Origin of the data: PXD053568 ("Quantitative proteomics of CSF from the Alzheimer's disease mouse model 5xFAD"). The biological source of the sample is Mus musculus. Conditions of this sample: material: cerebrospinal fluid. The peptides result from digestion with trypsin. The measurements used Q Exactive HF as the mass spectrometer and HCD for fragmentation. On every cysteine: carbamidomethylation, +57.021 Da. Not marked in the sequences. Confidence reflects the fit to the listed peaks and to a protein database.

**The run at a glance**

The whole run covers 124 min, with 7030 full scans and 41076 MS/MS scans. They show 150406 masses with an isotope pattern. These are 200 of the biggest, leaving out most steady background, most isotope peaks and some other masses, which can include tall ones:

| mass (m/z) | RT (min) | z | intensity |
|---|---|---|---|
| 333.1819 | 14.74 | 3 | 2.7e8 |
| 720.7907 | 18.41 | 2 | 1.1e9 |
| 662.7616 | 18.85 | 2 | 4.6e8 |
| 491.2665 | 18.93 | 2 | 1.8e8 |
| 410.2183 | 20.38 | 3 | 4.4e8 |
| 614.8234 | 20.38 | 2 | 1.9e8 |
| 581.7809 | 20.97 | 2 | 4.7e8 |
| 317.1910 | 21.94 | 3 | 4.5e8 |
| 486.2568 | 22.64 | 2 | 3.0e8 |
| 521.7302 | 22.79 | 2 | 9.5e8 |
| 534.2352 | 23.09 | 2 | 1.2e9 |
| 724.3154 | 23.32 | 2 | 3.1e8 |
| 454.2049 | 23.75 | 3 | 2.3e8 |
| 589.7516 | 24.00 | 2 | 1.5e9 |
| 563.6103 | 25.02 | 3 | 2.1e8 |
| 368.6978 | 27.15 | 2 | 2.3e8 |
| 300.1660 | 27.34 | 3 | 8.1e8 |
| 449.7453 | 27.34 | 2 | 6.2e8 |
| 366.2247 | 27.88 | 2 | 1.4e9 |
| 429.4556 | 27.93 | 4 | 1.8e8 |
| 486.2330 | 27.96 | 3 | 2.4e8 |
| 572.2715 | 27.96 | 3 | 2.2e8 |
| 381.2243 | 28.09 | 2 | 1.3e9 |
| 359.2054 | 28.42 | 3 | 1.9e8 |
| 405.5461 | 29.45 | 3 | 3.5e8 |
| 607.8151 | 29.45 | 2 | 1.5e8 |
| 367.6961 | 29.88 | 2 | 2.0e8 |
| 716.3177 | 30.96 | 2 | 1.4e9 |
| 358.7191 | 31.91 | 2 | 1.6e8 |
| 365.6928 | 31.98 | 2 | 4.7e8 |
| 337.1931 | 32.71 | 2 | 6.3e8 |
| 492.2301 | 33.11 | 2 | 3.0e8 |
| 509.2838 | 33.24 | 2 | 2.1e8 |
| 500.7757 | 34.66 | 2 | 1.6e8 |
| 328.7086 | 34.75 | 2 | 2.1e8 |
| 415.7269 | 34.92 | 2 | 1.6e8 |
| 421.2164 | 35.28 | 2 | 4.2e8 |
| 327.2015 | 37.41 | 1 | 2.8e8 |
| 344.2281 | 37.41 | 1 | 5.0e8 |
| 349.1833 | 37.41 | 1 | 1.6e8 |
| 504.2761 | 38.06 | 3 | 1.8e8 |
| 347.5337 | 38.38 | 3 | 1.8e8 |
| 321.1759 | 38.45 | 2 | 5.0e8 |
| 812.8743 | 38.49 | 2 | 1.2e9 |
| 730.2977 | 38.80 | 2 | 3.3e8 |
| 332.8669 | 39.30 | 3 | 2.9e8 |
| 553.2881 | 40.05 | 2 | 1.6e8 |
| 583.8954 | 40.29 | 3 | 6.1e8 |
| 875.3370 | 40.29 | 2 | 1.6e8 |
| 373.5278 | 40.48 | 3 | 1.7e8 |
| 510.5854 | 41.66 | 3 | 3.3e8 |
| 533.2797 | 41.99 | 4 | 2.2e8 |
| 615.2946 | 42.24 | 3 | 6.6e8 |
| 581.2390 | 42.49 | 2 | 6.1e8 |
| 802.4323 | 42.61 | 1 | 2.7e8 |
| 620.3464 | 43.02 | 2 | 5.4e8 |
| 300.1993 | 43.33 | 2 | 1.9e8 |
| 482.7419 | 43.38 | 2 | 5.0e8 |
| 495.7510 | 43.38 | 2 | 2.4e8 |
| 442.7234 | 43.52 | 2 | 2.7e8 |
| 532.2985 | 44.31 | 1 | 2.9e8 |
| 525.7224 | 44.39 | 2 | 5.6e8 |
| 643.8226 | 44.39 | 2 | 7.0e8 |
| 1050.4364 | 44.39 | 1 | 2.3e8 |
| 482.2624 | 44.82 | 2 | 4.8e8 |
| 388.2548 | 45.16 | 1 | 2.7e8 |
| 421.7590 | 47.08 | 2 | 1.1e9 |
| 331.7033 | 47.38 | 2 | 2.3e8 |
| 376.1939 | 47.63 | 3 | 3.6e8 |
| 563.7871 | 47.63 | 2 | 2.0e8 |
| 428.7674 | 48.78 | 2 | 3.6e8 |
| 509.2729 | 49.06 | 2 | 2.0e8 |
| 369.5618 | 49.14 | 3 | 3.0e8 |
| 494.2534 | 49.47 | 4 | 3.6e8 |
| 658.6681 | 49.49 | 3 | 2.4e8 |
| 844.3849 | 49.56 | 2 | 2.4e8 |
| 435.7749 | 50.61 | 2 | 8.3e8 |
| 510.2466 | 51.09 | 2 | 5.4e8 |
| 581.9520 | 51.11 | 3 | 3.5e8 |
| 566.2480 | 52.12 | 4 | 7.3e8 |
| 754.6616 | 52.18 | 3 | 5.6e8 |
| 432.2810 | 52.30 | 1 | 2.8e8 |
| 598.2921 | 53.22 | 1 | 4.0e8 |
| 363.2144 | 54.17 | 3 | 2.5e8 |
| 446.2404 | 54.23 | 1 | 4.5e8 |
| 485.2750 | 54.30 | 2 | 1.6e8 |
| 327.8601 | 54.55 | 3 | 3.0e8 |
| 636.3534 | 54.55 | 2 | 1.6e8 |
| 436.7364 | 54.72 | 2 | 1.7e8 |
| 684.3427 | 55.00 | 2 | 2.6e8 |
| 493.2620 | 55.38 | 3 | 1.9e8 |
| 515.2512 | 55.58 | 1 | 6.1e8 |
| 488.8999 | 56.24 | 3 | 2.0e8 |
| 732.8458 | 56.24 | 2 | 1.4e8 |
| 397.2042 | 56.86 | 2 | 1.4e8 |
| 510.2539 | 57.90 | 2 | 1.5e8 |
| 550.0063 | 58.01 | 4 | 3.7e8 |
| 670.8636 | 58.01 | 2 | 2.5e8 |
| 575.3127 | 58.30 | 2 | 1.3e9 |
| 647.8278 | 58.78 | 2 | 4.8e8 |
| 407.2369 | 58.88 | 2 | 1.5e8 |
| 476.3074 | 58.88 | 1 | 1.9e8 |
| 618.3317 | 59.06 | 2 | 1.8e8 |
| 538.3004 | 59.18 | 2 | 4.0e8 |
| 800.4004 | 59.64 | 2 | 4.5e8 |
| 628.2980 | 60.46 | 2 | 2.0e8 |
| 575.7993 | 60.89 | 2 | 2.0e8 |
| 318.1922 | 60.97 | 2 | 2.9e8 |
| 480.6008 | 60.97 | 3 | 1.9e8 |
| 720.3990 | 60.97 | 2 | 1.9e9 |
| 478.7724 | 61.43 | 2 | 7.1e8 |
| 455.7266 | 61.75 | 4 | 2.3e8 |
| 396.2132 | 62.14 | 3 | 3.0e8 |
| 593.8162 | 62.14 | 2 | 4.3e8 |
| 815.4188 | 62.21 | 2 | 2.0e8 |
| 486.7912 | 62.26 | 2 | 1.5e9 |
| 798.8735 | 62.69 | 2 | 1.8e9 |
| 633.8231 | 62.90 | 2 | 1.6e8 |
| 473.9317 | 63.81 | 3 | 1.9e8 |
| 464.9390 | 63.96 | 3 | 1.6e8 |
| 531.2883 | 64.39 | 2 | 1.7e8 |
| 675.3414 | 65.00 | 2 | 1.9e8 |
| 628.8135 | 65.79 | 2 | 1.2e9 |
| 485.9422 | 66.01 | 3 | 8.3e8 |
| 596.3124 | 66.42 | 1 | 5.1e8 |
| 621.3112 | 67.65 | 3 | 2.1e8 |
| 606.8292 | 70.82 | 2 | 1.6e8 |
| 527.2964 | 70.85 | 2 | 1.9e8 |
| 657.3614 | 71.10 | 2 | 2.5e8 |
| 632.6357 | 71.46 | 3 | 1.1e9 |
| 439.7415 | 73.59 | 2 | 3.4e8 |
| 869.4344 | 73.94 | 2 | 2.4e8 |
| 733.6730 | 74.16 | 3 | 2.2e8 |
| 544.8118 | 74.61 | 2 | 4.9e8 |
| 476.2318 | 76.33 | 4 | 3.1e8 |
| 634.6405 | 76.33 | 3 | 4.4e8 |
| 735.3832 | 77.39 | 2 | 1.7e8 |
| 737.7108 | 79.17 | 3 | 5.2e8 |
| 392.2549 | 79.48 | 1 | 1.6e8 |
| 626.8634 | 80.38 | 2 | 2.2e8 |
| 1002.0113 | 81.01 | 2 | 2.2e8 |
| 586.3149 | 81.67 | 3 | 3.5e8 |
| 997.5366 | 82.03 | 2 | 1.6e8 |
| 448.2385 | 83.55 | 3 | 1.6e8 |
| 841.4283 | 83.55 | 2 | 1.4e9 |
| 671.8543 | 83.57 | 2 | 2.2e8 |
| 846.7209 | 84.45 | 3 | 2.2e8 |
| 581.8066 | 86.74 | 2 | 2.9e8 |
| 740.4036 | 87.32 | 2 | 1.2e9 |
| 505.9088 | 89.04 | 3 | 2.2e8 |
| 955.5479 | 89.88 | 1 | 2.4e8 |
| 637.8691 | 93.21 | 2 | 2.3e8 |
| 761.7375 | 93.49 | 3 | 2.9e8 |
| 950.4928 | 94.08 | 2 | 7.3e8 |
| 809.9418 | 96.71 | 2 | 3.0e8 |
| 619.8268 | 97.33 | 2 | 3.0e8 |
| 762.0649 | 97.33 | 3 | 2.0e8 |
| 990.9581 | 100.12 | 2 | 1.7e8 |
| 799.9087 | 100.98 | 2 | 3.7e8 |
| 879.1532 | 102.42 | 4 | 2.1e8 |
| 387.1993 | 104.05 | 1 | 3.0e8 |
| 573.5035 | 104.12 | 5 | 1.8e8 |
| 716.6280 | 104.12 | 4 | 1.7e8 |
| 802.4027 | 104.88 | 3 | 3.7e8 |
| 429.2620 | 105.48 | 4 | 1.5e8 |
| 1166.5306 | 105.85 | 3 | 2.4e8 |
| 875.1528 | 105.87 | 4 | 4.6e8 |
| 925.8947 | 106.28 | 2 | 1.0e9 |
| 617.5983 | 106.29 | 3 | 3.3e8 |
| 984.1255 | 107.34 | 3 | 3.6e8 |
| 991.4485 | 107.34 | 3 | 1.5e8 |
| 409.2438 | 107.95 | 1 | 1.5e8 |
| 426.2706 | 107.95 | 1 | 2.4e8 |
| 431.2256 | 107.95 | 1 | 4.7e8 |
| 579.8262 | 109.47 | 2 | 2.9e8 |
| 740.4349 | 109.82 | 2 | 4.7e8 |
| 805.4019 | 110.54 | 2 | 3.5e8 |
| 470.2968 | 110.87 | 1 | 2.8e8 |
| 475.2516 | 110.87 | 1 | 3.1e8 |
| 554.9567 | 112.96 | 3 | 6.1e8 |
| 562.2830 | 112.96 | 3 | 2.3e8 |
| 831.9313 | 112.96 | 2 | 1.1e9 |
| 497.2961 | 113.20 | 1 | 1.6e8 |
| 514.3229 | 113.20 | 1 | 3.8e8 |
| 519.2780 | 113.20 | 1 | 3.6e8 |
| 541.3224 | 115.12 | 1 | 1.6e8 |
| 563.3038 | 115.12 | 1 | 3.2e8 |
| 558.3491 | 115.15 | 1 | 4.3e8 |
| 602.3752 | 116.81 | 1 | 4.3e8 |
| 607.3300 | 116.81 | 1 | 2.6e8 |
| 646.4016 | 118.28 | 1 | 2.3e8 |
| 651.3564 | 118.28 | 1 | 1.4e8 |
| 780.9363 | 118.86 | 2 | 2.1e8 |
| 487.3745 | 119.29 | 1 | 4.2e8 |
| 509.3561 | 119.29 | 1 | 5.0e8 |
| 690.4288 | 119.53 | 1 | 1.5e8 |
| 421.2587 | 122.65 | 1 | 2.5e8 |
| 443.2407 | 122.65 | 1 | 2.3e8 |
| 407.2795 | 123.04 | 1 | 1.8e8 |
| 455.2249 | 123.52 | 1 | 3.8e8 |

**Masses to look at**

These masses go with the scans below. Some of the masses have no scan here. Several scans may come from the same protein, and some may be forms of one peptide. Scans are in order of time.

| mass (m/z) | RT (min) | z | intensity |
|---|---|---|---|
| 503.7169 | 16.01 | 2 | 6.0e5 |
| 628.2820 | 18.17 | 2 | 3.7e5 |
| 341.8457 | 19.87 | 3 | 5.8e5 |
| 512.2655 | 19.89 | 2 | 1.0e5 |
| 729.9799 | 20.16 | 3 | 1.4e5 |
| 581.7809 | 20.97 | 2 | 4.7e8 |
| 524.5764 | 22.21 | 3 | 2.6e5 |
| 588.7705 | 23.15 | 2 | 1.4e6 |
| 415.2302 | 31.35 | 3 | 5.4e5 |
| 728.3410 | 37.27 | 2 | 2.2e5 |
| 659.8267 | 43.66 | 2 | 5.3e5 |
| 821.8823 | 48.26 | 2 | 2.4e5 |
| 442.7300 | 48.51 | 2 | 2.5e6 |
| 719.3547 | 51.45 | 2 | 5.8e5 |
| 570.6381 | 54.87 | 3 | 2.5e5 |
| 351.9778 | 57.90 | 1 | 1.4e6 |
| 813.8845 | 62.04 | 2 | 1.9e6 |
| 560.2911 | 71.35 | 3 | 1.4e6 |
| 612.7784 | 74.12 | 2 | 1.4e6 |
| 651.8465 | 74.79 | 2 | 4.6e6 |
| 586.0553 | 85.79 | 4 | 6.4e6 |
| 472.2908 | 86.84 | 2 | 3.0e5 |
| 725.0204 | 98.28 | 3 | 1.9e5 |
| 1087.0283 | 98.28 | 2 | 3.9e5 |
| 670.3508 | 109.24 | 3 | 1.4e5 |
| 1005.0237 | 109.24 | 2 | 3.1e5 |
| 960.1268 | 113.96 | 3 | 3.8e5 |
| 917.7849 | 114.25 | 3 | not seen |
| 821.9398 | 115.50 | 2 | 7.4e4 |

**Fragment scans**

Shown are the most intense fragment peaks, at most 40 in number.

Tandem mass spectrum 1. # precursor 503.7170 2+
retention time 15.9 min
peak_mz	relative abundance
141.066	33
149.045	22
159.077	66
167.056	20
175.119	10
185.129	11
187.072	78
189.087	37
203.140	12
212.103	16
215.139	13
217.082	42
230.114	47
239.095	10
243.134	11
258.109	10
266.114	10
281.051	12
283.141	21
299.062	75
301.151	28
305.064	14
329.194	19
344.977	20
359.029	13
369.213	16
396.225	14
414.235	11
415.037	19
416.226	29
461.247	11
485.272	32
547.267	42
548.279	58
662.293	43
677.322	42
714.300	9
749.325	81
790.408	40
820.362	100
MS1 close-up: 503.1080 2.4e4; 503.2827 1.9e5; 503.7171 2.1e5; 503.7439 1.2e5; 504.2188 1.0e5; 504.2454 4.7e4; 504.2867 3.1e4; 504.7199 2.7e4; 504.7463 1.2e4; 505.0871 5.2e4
Peptide call: GEASDMSGPR
Match confidence: confident, 99%
Also possible: n/a
Protein: Sodium/potassium/calcium exchanger 2 (Slc24a2, Q8BUN9)
Fragment matches: a2 at 159.077, y1 at 175.119, b2 at 187.072, a3 at 230.114, b3 at 258.109, y3 at 329.194, y4 at 416.226, y5 at 547.267, y6 at 662.293, y7 at 749.325, y8 at 820.362

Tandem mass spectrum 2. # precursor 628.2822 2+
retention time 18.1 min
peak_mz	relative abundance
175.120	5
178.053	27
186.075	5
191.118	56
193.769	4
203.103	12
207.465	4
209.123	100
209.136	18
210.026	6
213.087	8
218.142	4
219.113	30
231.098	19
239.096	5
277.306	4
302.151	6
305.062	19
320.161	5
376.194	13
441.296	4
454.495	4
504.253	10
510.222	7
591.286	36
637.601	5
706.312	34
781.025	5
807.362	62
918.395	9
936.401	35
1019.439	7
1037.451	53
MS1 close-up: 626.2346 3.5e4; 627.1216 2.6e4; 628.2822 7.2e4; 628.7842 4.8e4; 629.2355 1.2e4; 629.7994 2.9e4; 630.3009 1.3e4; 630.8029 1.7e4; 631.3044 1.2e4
Peptide call: AFTETDSQSNR
Match confidence: confident, 99%
Also possible: n/a
Protein: Sodium/potassium/calcium exchanger 2 (Slc24a2, Q8BUN9)
Fragment matches: y1 at 175.120, a2 at 191.118, internal TE-CO at 203.103, internal TE-H2O at 213.087, b2 at 219.113, internal TE at 231.098, b3-H2O at 302.151, b3 at 320.161, y3 at 376.194, y4 at 504.253, y9-H2O(2+) at 510.222, y5 at 591.286, y6 at 706.312, y7 at 807.362, y8-H2O at 918.395, y8 at 936.401, y9-H2O at 1019.439, y9 at 1037.451

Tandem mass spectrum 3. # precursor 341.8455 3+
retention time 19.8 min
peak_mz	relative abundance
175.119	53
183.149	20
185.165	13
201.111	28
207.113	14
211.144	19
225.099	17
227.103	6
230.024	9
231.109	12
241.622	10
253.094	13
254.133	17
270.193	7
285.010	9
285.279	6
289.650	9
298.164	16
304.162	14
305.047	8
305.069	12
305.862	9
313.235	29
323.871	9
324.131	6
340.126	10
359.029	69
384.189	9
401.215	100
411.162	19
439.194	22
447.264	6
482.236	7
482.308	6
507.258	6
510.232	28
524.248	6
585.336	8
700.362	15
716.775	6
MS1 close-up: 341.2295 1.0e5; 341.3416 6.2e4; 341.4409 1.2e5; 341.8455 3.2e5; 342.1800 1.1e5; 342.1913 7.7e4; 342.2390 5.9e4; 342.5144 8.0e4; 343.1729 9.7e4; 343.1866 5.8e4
Peptide call: VSHDALPER
Match confidence: confident, 99%
Also possible: n/a
Protein: Alpha-mannosidase 2x (Man2a2, Q8BRK9)
Fragment matches: y1 at 175.119, internal LP-CO at 183.149, y3(2+) at 201.111, internal LP at 211.144, internal SH at 225.099, internal PE at 227.103, internal HD at 253.094, y2 at 304.162, internal HDA at 324.131, internal SHD at 340.126, y3-NH3 at 384.189, y3 at 401.215, internal SHDA at 411.162, b4 at 439.194, a5 at 482.236, b5 at 510.232, y5 at 585.336, y6 at 700.362

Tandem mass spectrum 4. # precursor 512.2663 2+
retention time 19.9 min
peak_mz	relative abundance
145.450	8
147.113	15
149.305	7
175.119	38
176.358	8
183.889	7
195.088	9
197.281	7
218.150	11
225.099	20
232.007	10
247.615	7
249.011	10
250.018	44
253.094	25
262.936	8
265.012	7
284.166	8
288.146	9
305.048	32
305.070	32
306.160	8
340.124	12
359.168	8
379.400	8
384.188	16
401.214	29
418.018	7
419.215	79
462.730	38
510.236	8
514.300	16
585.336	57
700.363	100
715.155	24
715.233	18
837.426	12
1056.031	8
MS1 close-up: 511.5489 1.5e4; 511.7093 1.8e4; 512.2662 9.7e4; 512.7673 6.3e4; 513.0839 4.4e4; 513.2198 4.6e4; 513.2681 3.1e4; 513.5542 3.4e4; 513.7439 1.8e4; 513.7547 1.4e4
Same neutral mass as scan 3, in a different charge state and at about the same time. Shared peaks include scan 3's b5, y1, y3, y5 and y6.
Peptide call: VSHDALPER
Match confidence: confident, 99%
Also possible: n/a
Protein: Alpha-mannosidase 2x (Man2a2, Q8BRK9)
Fragment matches: y1 at 175.119, internal SH at 225.099, internal HD at 253.094, y5-H2O(2+) at 284.166, b3-H2O at 306.160, internal SHD at 340.124, y3-NH3 at 384.188, y3 at 401.214, y7(2+) at 419.215, y8(2+) at 462.730, b5 at 510.236, y4 at 514.300, y5 at 585.336, y6 at 700.363, y7 at 837.426

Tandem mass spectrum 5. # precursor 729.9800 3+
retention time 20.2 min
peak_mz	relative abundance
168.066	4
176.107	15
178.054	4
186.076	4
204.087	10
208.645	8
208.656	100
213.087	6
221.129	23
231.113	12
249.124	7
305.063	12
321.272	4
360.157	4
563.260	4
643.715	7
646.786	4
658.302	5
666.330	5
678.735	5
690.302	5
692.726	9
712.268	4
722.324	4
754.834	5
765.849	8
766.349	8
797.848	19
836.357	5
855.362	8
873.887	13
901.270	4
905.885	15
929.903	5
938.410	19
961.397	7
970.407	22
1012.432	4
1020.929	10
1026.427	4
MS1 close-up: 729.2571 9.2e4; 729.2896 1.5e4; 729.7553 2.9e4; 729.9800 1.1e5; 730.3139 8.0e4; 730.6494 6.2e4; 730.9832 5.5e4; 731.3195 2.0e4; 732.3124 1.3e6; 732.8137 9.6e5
Peptide call: FTETDSQSNRGEASDM[Oxidation]SGPR
Match confidence: fairly confident, 85%
Also possible: n/a
Protein: Sodium/potassium/calcium exchanger 2 (Slc24a2, Q8BUN9)
Fragment matches: a2 at 221.129, b2-H2O at 231.113, b2 at 249.124, b3-H2O at 360.157, y5 at 563.260, y12(2+) at 646.786, y13-CH4SO(2+) at 658.302, y13(2+) at 690.302, y15-CH4SO(2+) at 765.849, y15-CH4SO(2+)+i at 766.349, y15(2+) at 797.848, y8 at 836.357, y16(2+) at 855.362, y17-CH4SO(2+) at 873.887, y17(2+) at 905.885, y18-CH4SO(2+) at 938.410, y18-H2O(2+) at 961.397, y18(2+) at 970.407, y19(2+) at 1020.929

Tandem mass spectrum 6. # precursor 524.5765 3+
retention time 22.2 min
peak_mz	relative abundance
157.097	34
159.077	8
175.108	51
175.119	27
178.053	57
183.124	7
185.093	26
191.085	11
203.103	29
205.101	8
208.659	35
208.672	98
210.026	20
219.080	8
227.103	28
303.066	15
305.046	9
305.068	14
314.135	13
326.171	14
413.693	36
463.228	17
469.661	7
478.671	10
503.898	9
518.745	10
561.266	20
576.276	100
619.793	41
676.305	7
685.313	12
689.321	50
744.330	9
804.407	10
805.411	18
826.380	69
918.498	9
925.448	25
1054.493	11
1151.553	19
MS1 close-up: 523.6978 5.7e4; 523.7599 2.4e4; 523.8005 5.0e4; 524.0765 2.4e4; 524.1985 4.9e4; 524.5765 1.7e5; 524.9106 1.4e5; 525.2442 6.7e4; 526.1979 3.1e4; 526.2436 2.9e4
Peptide call: TTMSPEVHQEQER
Match confidence: confident, 99%
Also possible: n/a
Protein: Alpha-mannosidase 2x (Man2a2, Q8BRK9)
Fragment matches: a2 at 175.108, y1 at 175.119, b2-H2O at 185.093, internal MS-CO at 191.085, b2 at 203.103, internal MS at 219.080, internal PE at 227.103, internal SPE at 314.135, internal PEV at 326.171, y6(2+) at 413.693, y7(2+) at 463.228, y8-H2O(2+) at 518.745, y4 at 561.266, y9(2+) at 576.276, y10(2+) at 619.793, y11-H2O(2+) at 676.305, y11(2+) at 685.313, y5 at 689.321, y6 at 826.380, y7 at 925.448, y8 at 1054.493, y9 at 1151.553

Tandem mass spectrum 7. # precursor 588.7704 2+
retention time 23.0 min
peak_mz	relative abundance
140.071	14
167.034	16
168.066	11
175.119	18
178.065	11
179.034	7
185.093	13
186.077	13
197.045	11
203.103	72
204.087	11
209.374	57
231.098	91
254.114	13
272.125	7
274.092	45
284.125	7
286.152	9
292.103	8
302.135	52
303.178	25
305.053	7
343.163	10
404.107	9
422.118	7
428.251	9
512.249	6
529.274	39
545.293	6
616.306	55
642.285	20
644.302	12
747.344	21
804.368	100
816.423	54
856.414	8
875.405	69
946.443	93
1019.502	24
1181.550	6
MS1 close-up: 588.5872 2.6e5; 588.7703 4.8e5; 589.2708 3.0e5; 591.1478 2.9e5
Peptide call: TEAAGMSPEGAR
Match confidence: confident, 99%
Also possible: n/a
Protein: VPS10 domain-containing receptor SorCS3 (Sorcs3, Q8VI51)
Fragment matches: y1 at 175.119, internal SP at 185.093, a2 at 203.103, b2 at 231.098, internal EAA-H2O at 254.114, internal EAA at 272.125, b3-H2O at 284.125, y3-NH3 at 286.152, b3 at 302.135, y3 at 303.178, y5-NH3 at 512.249, y5 at 529.274, y6 at 616.306, y7 at 747.344, y8 at 804.368, y9 at 875.405, y10 at 946.443

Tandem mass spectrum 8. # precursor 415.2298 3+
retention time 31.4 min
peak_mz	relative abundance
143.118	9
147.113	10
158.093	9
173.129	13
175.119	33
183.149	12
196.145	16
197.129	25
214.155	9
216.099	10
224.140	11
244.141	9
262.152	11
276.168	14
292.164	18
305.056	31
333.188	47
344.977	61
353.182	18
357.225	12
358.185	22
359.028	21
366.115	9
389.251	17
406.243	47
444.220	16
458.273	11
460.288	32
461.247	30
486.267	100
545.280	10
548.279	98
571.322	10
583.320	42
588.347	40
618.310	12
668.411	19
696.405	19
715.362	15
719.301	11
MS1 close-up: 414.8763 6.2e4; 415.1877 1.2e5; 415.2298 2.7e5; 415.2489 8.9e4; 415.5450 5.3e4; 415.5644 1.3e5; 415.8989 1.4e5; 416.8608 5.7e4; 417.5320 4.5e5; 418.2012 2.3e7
Peptide call: SRLEPLSQASR
Match confidence: confident, 99%
Also possible: n/a
Protein: VPS10 domain-containing receptor SorCS3 (Sorcs3, Q8VI51)
Fragment matches: y1-NH3 at 158.093, y1 at 175.119, internal SQ at 216.099, b2 at 244.141, y2 at 262.152, b5(2+) at 292.164, y3 at 333.188, b3 at 357.225, y4-NH3 at 444.220, a4 at 458.273, y4 at 461.247, b4 at 486.267, y5 at 548.279, b5 at 583.320, a6 at 668.411, b6 at 696.405

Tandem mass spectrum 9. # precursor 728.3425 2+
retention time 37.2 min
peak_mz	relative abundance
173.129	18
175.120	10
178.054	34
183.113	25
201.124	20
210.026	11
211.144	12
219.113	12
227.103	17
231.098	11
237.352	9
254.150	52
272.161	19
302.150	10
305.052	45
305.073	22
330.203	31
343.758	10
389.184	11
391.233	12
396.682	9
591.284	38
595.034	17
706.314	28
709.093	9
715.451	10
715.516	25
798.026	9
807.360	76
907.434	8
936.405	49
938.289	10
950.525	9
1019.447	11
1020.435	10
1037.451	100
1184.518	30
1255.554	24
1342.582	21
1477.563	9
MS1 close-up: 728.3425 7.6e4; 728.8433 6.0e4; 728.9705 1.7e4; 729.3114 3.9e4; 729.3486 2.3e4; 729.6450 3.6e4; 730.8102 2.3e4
Relative to scan 2, the neutral mass is about 200.12 Da heavier. The peaks in common include that scan's y1, y5, y6, y7, y8 and y9.
Peptide call: ISAFTETDSQSNR
Match confidence: confident, 99%
Also possible: n/a
Protein: Sodium/potassium/calcium exchanger 2 (Slc24a2, Q8BUN9)
Fragment matches: a2 at 173.129, y1 at 175.120, b2-H2O at 183.113, b2 at 201.124, internal AF at 219.113, internal TE at 231.098, b3-H2O at 254.150, b3 at 272.161, y5 at 591.284, y6 at 706.314, y7 at 807.360, y8 at 936.405, y9-H2O at 1019.447, y9-NH3 at 1020.435, y9 at 1037.451, y10 at 1184.518, y11 at 1255.554, y12 at 1342.582

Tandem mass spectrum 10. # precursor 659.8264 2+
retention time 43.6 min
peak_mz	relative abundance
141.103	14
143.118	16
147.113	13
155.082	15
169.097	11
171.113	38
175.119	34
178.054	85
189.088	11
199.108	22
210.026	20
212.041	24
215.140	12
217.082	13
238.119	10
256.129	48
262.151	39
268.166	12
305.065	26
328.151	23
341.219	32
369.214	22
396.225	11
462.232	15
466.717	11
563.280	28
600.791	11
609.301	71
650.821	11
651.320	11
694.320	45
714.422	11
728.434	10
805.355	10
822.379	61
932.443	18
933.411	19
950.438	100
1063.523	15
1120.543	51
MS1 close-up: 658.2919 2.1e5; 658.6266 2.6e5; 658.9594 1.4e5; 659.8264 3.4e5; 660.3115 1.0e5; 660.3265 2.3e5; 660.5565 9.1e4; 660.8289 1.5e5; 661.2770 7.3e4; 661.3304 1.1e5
Peptide call: TPGIQQMTAESR
Match confidence: confident, 99%
Also possible: n/a
Protein: Cadherin-10 (Cdh10, P70408)
Fragment matches: internal PG at 155.082, a2 at 171.113, y1 at 175.119, internal ES-CO at 189.088, b2 at 199.108, internal ES at 217.082, b3-H2O at 238.119, b3 at 256.129, y2 at 262.151, internal PGI at 268.166, a4 at 341.219, b4 at 369.214, internal PGIQ at 396.225, y4 at 462.232, y8-H2O(2+) at 466.717, y5 at 563.280, y11-NH3(2+) at 600.791, y11(2+) at 609.301, p-H2O(2+) at 650.821, p-H2O(2+)+i at 651.320, y6 at 694.320, y7-NH3 at 805.355, y7 at 822.379, y8-NH3 at 933.411, y8 at 950.438, y9 at 1063.523, y10 at 1120.543

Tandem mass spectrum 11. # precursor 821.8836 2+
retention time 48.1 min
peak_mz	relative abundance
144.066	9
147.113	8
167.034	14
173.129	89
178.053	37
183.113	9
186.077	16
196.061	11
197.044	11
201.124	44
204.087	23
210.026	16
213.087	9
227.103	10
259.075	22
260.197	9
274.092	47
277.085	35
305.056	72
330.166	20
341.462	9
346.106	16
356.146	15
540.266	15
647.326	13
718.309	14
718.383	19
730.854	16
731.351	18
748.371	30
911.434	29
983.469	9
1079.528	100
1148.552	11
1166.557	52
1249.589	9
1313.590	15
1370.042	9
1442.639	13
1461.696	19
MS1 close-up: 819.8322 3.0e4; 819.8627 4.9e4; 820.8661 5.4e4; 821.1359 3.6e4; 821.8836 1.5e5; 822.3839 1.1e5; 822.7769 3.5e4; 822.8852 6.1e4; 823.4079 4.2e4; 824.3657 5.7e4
Peptide call: TVEM[Oxidation]SPAYTEEELK
Match confidence: confident, 99%
Also possible: n/a
Protein: Nucleobindin-1 (Nucb1, Q02819)
Fragment matches: y1 at 147.113, a2 at 173.129, b2-H2O at 183.113, b2 at 201.124, internal EM[Oxidation]-H2O at 259.075, y2 at 260.197, internal EM[Oxidation] at 277.085, b3 at 330.166, y9(2+) at 540.266, y5 at 647.326, y6-NH3 at 731.351, y6 at 748.371, y7 at 911.434, y9 at 1079.528, y10-H2O at 1148.552, y10 at 1166.557, y11-CH4SO at 1249.589, y11 at 1313.590, y12 at 1442.639

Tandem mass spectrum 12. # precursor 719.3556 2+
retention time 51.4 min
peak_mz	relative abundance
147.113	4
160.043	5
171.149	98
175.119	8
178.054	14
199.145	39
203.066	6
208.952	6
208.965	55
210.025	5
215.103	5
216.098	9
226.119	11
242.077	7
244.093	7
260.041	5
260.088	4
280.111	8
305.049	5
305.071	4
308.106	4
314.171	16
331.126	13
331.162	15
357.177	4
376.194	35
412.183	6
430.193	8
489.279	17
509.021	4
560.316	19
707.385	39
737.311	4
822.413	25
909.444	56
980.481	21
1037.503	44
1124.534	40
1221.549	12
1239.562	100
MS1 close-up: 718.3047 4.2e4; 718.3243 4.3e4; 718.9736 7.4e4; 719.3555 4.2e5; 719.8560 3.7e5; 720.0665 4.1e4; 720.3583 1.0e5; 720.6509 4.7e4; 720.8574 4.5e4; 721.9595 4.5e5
Peptide call: VVDSGASDFAISNR
Match confidence: confident, 99%
Also possible: n/a
Protein: Alpha-mannosidase 2x (Man2a2, Q8BRK9)
Fragment matches: a2 at 171.149, y1 at 175.119, b2 at 199.145, internal DS at 203.066, internal VD at 215.103, internal SGA at 216.098, internal DSG-H2O at 242.077, internal DSG at 260.088, b3 at 314.171, internal DSGA at 331.126, y3 at 376.194, y4 at 489.279, y5 at 560.316, y6 at 707.385, y7 at 822.413, y8 at 909.444, y9 at 980.481, y10 at 1037.503, y11 at 1124.534, y12-H2O at 1221.549, y12 at 1239.562

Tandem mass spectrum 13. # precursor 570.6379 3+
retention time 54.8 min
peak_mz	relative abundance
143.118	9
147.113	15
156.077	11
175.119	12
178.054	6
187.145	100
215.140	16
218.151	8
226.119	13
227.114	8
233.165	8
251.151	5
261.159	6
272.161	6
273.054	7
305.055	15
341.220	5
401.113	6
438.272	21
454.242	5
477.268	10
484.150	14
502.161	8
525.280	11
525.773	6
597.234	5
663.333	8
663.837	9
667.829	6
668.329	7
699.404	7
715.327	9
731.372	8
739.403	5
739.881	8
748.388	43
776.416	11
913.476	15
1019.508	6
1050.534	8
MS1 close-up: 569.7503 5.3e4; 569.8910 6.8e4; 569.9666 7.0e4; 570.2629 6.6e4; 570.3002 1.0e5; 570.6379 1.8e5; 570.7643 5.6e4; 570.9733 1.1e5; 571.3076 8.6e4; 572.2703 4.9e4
Peptide call: TLGLFQHHDAITGTAK
Match confidence: confident, 99%
Also possible: n/a
Protein: Alpha-mannosidase 2x (Man2a2, Q8BRK9)
Fragment matches: y1 at 147.113, a2 at 187.145, b2 at 215.140, y2 at 218.151, internal LF-CO at 233.165, internal LF at 261.159, b3 at 272.161, y5 at 477.268, y10(2+) at 525.773, y12(2+) at 663.333, y12(2+)+i at 663.837, y14-NH3(2+) at 739.881, y14(2+) at 748.388, y8 at 776.416, y9 at 913.476, y10 at 1050.534

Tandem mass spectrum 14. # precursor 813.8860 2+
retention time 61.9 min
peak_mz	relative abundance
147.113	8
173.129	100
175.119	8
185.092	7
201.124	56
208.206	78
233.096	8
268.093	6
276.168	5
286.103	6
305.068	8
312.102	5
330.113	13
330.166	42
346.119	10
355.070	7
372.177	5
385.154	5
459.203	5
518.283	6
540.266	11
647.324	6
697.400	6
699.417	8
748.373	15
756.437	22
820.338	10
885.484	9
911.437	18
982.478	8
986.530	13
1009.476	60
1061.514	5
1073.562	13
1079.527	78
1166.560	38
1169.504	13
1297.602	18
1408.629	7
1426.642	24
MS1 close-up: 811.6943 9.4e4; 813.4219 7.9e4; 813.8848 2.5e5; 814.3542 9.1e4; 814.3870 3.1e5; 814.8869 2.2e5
Relative to scan 11, this peptide measures about 16.00 Da lighter. Recurring here: scan 11's b3, y1, y5, y6, y7, y9, y9(2+) and y10. Moved by the same mass: scan 11's y11 to 1297.602, y12 to 1426.642.
Peptide call: TVEMSPAYTEEELK
Match confidence: confident, 99%
Also possible: n/a
Protein: Nucleobindin-1 (Nucb1, Q02819)
Fragment matches: y1 at 147.113, a2 at 173.129, internal SP at 185.092, b2 at 201.124, b3 at 330.166, internal EEL at 372.177, y4 at 518.283, y9(2+) at 540.266, y5 at 647.324, y6 at 748.373, y7 at 911.437, y8 at 982.478, y9-H2O at 1061.514, y9 at 1079.527, y10 at 1166.560, y11 at 1297.602, y12-H2O at 1408.629, y12 at 1426.642

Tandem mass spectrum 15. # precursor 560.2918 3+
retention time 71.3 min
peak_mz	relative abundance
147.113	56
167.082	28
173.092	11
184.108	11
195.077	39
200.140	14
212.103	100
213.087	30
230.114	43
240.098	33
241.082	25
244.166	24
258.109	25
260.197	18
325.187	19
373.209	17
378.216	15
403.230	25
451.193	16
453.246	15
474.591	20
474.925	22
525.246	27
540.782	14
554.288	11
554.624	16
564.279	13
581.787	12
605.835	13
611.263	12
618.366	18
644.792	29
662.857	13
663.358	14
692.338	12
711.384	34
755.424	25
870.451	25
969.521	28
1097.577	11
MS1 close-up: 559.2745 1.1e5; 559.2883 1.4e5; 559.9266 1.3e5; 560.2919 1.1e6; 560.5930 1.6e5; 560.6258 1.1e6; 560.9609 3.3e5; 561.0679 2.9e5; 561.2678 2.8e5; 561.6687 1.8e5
Peptide call: QEPNLQVDHMNLLK
Match confidence: confident, 99%
Also possible: n/a
Protein: Nucleobindin-1 (Nucb1, Q02819)
Fragment matches: y1 at 147.113, internal PN-CO at 184.108, internal PN at 212.103, a2 at 230.114, b2-H2O at 240.098, b2-NH3 at 241.082, y4(2+) at 244.166, b2 at 258.109, y2 at 260.197, internal PNL at 325.187, y6(2+) at 378.216, b4-H2O at 451.193, internal PNLQ at 453.246, y12(3+) at 474.591, y12(3+)+i at 474.925, y9-NH3(2+) at 540.782, p-H2O(3+) at 554.288, p-H2O(3+)+i at 554.624, b5-H2O at 564.279, y10(2+) at 605.835, y5 at 618.366, b11-H2O(2+) at 644.792, y11(2+) at 662.857, y11(2+)+i at 663.358, b6-H2O at 692.338, y12(2+) at 711.384, y6 at 755.424, y7 at 870.451, y8 at 969.521, y9 at 1097.577

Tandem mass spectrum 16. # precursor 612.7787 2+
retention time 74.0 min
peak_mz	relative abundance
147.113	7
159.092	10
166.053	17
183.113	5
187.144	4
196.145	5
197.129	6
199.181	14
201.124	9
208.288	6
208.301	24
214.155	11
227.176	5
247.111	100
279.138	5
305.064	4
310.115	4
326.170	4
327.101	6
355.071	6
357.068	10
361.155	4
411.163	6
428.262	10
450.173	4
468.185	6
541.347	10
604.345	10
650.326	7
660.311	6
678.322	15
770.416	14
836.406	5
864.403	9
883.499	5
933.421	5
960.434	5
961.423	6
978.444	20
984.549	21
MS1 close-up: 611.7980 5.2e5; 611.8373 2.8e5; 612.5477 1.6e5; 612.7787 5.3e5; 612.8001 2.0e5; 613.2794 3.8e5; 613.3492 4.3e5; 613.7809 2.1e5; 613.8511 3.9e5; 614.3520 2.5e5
Peptide call: GDHTGPIWNPM
Match confidence: confident, 99%
Also possible: n/a
Protein: Peptidoglycan recognition protein 1 (Pglyrp1, O88593)
Fragment matches: W immonium at 159.092, y2 at 247.111, b3 at 310.115, y3 at 361.155, b4 at 411.163, b5-H2O at 450.173, b5 at 468.185, a7 at 650.326, b7 at 678.322, a8 at 836.406, b8 at 864.403, b9-H2O at 960.434, b9-NH3 at 961.423, b9 at 978.444

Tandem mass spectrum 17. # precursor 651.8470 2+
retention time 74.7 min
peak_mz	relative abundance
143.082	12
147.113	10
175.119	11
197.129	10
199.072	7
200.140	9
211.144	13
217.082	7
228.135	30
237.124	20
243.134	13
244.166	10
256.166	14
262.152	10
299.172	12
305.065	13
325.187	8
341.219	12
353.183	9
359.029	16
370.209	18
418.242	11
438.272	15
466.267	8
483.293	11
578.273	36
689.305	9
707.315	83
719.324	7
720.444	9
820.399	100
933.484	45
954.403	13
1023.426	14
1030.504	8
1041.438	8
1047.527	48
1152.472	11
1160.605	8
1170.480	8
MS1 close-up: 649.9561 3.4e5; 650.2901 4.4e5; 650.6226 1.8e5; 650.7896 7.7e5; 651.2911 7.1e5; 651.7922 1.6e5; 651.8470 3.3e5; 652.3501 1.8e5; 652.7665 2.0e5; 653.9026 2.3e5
Peptide call: AALNLLECGVSR
Match confidence: confident, 99%
Also possible: n/a
Protein: Peptidoglycan recognition protein 1 (Pglyrp1, O88593)
Fragment matches: b2 at 143.082, y1 at 175.119, internal LN-CO at 200.140, internal LN at 228.135, internal LE at 243.134, b3 at 256.166, y2 at 262.152, internal ALN at 299.172, internal LNL at 341.219, b4-NH3 at 353.183, b4 at 370.209, y4 at 418.242, b5-NH3 at 466.267, b5 at 483.293, y5 at 578.273, y6-H2O at 689.305, y6 at 707.315, y7 at 820.399, y8 at 933.484, y9-NH3 at 1030.504, y9 at 1047.527, y10 at 1160.605

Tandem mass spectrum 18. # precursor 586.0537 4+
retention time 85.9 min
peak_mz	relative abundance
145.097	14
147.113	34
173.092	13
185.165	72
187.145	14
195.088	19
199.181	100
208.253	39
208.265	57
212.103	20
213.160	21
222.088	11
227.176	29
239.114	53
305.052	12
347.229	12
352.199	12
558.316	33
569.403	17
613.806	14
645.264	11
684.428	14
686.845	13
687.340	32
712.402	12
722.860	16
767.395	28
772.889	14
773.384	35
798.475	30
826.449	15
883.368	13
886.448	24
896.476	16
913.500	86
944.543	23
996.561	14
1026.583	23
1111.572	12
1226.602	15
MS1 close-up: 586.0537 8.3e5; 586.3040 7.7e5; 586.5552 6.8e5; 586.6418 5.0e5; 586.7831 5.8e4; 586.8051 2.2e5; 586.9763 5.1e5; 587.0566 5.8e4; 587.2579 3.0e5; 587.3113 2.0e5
Peptide call: unassigned

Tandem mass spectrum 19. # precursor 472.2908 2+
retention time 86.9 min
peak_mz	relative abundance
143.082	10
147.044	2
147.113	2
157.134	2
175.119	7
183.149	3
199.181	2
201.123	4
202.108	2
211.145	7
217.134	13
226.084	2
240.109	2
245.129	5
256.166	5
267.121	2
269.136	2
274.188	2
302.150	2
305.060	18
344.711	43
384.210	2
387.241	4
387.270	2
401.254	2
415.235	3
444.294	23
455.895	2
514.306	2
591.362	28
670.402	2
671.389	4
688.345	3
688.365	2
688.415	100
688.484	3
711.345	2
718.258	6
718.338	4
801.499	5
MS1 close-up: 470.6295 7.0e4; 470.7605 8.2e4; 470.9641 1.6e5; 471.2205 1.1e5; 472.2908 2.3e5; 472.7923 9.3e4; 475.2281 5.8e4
Peptide call: AALPFGLVR
Match confidence: confident, 99%
Also possible: n/a
Protein: Adhesion G protein-coupled receptor L2 (Adgrl2, Q8JZZ7)
Fragment matches: b2 at 143.082, y1 at 175.119, internal LP-CO at 183.149, internal LP at 211.145, internal PF-CO at 217.134, internal PF at 245.129, b3 at 256.166, y2 at 274.188, internal PFG at 302.150, y6(2+) at 344.711, y3 at 387.270, y7(2+) at 401.254, internal LPFG at 415.235, y4 at 444.294, internal PFGLV at 514.306, y5 at 591.362, y6-NH3 at 671.389, y6 at 688.415, y7 at 801.499

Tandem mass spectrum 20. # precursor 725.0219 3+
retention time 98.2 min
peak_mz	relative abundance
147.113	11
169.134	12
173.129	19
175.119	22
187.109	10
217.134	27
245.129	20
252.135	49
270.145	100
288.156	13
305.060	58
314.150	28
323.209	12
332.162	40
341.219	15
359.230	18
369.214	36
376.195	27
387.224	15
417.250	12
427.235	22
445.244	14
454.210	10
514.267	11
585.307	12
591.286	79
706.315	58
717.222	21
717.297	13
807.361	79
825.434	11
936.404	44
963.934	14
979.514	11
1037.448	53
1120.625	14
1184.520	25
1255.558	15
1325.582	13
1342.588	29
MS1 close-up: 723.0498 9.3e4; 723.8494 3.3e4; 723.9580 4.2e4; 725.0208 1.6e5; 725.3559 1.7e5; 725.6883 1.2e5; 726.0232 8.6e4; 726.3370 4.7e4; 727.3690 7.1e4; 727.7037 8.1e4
Relative to scan 9, this peptide measures about 717.37 Da heavier. Shared peaks include scan 9's y5, y6, y7, y8, y9, y10, y11 and y12.
Peptide call: VSTVPFSISAFTETDSQSNR
Match confidence: confident, 99%
Also possible: n/a
Protein: Sodium/potassium/calcium exchanger 2 (Slc24a2, Q8BUN9)
Fragment matches: y1 at 175.119, b2 at 187.109, internal PF-CO at 217.134, internal PF at 245.129, b3-H2O at 270.145, b3 at 288.156, internal PFS-H2O at 314.150, internal PFS at 332.162, a4 at 359.230, b4-H2O at 369.214, y3 at 376.195, b4 at 387.224, internal TVPF at 445.244, y5 at 591.286, y6 at 706.315, y7 at 807.361, y8 at 936.404, y9 at 1037.448, y10 at 1184.520, y11 at 1255.558, y12 at 1342.588

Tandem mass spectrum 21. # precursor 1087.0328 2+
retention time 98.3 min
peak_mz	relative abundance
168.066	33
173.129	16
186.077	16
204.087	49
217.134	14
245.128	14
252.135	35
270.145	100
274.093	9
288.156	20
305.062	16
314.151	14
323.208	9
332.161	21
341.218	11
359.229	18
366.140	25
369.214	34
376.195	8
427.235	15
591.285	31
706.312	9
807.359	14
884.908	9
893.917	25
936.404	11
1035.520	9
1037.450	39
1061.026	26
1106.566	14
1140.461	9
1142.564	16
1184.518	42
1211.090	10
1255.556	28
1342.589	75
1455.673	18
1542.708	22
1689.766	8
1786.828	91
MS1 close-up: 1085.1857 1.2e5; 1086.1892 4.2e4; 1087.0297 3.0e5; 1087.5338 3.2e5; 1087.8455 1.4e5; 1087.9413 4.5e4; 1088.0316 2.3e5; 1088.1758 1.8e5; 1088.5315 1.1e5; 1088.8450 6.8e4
The same neutral mass as scan 20, at another charge and at about the same time. The peaks in common include scan 20's y5, y6, y7, y8, y9, y10, y11 and y12.
Peptide call: VSTVPFSISAFTETDSQSNR
Match confidence: fairly confident, 90%
Also possible: n/a
Protein: Sodium/potassium/calcium exchanger 2 (Slc24a2, Q8BUN9)
Fragment matches: internal PF-CO at 217.134, internal PF at 245.128, b3-H2O at 270.145, b3 at 288.156, internal PFS-H2O at 314.151, internal PFS at 332.161, b4-H2O at 369.214, y3 at 376.195, y5 at 591.285, y6 at 706.312, y7 at 807.359, y16-H2O(2+) at 884.908, y16(2+) at 893.917, y8 at 936.404, y9 at 1037.450, y10 at 1184.518, y11 at 1255.556, y12 at 1342.589, y13 at 1455.673, y14 at 1542.708, y15 at 1689.766, y16 at 1786.828

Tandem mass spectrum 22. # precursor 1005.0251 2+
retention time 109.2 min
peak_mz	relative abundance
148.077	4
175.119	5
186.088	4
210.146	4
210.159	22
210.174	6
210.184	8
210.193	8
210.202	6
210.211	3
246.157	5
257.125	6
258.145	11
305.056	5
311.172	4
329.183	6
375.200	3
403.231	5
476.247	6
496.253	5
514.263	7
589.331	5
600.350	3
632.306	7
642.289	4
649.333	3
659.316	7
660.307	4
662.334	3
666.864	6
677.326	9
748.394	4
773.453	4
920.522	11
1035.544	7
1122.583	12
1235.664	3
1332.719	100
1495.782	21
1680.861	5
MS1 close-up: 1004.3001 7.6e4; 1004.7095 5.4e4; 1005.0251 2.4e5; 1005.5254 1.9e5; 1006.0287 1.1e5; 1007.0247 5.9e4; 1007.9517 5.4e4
Peptide call: SGLAGQYPLSDFALLTEAR
Match confidence: confident, 99%
Also possible: n/a
Protein: Alpha-mannosidase 2x (Man2a2, Q8BRK9)
Fragment matches: y1 at 175.119, internal GQ at 186.088, y2 at 246.157, internal AGQ at 257.125, b3 at 258.145, b4-H2O at 311.172, b4 at 329.183, y3 at 375.200, y4 at 476.247, b6-H2O at 496.253, b6 at 514.263, y5 at 589.331, a7 at 649.333, b7-H2O at 659.316, y12(2+) at 666.864, b7 at 677.326, y13(2+) at 748.394, y7 at 773.453, y8 at 920.522, y9 at 1035.544, y10 at 1122.583, y11 at 1235.664, y12 at 1332.719, y13 at 1495.782, y15 at 1680.861

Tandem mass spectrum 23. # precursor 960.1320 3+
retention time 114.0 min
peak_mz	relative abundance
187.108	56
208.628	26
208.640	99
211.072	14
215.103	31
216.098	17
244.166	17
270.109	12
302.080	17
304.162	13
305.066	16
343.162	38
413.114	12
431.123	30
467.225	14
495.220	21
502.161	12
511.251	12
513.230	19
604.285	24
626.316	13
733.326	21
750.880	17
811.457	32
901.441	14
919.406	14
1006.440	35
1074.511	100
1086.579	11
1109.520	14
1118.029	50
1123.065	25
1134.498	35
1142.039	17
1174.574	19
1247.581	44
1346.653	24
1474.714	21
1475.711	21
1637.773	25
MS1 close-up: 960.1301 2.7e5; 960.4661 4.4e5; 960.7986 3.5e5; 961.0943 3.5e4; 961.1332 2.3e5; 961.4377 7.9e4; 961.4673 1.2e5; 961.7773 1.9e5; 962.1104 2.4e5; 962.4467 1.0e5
Peptide call: DVQSTLSPGDQLYQVIQSWEHYRE
Match confidence: confident, 99%
Also possible: n/a
Protein: Peptidoglycan recognition protein 1 (Pglyrp1, O88593)
Fragment matches: a2 at 187.108, b2 at 215.103, internal QS at 216.098, internal PGD at 270.109, y2 at 304.162, b3 at 343.162, y3 at 467.225, internal PGDQL at 511.251, b5-H2O at 513.230, y4 at 604.285, b6-H2O at 626.316, y5 at 733.326, y6 at 919.406, y7 at 1006.440, y17(2+) at 1074.511, y18-NH3(2+) at 1109.520, y18(2+) at 1118.029, y8 at 1134.498, y19(2+) at 1174.574, y9 at 1247.581, y10 at 1346.653, y11 at 1474.714, y11+i at 1475.711, y12 at 1637.773

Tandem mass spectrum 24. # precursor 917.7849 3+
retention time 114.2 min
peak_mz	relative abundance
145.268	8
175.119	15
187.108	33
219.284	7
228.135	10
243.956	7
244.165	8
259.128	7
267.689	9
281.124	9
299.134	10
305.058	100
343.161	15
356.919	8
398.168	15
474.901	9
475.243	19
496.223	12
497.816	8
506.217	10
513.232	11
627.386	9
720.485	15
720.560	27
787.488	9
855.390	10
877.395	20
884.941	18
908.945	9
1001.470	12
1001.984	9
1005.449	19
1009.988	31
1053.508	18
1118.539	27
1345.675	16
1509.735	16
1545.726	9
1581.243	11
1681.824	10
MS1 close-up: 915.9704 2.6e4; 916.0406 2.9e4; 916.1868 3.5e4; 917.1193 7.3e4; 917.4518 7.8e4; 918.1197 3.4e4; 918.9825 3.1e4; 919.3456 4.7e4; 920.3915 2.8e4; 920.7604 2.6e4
Peptide call: DVQSTLSPGDQLYQVIQSWEHYR with an M+2 precursor
Match confidence: fairly confident, 90%
Also possible: n/a
Protein: Peptidoglycan recognition protein 1 (Pglyrp1, O88593)
Fragment matches: y1 at 175.119, a2 at 187.108, b3 at 343.161, internal PGDQ at 398.168, y3 at 475.243, b5-H2O at 513.232, y6 at 877.395, y16-NH3(2+) at 1001.470, y7 at 1005.449, y16(2+) at 1009.988, y17(2+) at 1053.508, y8 at 1118.539, y10 at 1345.675

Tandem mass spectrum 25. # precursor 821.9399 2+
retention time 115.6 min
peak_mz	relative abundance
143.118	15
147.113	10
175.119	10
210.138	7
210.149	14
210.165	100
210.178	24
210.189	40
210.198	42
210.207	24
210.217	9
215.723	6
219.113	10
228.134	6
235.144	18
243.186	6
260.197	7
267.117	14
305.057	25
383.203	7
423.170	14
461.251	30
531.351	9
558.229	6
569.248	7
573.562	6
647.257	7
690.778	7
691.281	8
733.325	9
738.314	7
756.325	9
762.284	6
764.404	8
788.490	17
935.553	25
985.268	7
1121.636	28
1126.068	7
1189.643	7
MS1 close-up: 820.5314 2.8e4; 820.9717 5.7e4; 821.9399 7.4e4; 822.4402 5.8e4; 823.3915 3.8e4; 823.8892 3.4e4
Peptide call: YMQVWFSGLTGLLK
Match confidence: fairly confident, 95%
Also possible: n/a
Protein: Alpha-mannosidase 2x (Man2a2, Q8BRK9)
Fragment matches: y1 at 147.113, y2 at 260.197, a2 at 267.117, b3 at 423.170, y5 at 531.351, y8 at 788.490, y9 at 935.553, y10 at 1121.636

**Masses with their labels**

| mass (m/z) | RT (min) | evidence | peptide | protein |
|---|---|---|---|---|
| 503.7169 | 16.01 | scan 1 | GEASDMSGPR | Slc24a2 |
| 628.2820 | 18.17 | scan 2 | AFTETDSQSNR | Slc24a2 |
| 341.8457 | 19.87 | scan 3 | VSHDALPER | Man2a2 |
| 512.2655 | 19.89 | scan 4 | VSHDALPER | Man2a2 |
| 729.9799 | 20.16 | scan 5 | FTETDSQSNRGEASDM[Oxidation]SGPR | Slc24a2 |
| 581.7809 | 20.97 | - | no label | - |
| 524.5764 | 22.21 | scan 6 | TTMSPEVHQEQER | Man2a2 |
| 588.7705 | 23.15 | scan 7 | TEAAGMSPEGAR | Sorcs3 |
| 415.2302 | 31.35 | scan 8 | SRLEPLSQASR | Sorcs3 |
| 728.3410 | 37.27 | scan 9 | ISAFTETDSQSNR | Slc24a2 |
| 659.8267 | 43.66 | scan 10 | TPGIQQMTAESR | Cdh10 |
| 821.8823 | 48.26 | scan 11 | TVEM[Oxidation]SPAYTEEELK | Nucb1 |
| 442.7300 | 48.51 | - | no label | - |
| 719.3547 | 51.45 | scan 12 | VVDSGASDFAISNR | Man2a2 |
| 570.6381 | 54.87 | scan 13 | TLGLFQHHDAITGTAK | Man2a2 |
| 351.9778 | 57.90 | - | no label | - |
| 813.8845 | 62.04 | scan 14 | TVEMSPAYTEEELK | Nucb1 |
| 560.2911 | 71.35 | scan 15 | QEPNLQVDHMNLLK | Nucb1 |
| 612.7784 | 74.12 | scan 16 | GDHTGPIWNPM | Pglyrp1 |
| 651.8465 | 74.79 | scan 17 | AALNLLECGVSR | Pglyrp1 |
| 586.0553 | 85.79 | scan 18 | no label | - |
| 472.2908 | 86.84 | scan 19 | AALPFGLVR | Adgrl2 |
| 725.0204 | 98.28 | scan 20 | VSTVPFSISAFTETDSQSNR | Slc24a2 |
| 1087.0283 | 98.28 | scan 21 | VSTVPFSISAFTETDSQSNR | Slc24a2 |
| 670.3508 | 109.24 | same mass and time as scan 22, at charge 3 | SGLAGQYPLSDFALLTEAR | Man2a2 |
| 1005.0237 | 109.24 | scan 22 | SGLAGQYPLSDFALLTEAR | Man2a2 |
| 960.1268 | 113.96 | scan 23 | DVQSTLSPGDQLYQVIQSWEHYRE | Pglyrp1 |
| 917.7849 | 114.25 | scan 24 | DVQSTLSPGDQLYQVIQSWEHYR with an M+2 precursor | Pglyrp1 |
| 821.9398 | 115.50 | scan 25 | YMQVWFSGLTGLLK | Man2a2 |

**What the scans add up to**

- Scans 1, 2, 5, 9, 20 and 21: 5 peptides of Sodium/potassium/calcium exchanger 2 (Slc24a2, Q8BUN9). These scans cover residues 49-78 of its 666 residues.
- Scans 3, 4, 6, 12, 13, 22 and 25: 6 peptides of Alpha-mannosidase 2x (Man2a2, Q8BRK9). These scans cover residues 542-560, 562-577, 630-638, 755-782 and 994-1006 of its 1152 residues.
- Scans 7 and 8: 2 peptides of VPS10 domain-containing receptor SorCS3 (Sorcs3, Q8VI51). These scans cover residues 85-95 and 100-111 of its 1219 residues.
- Scans 11, 14 and 15: 2 peptides of Nucleobindin-1 (Nucb1, Q02819). These scans cover residues 122-135 and 334-347 of its 459 residues.
- Scans 16, 17, 23 and 24: 4 peptides of Peptidoglycan recognition protein 1 (Pglyrp1, O88593). These scans cover residues 102-112, 134-145 and 159-182 of its 182 residues.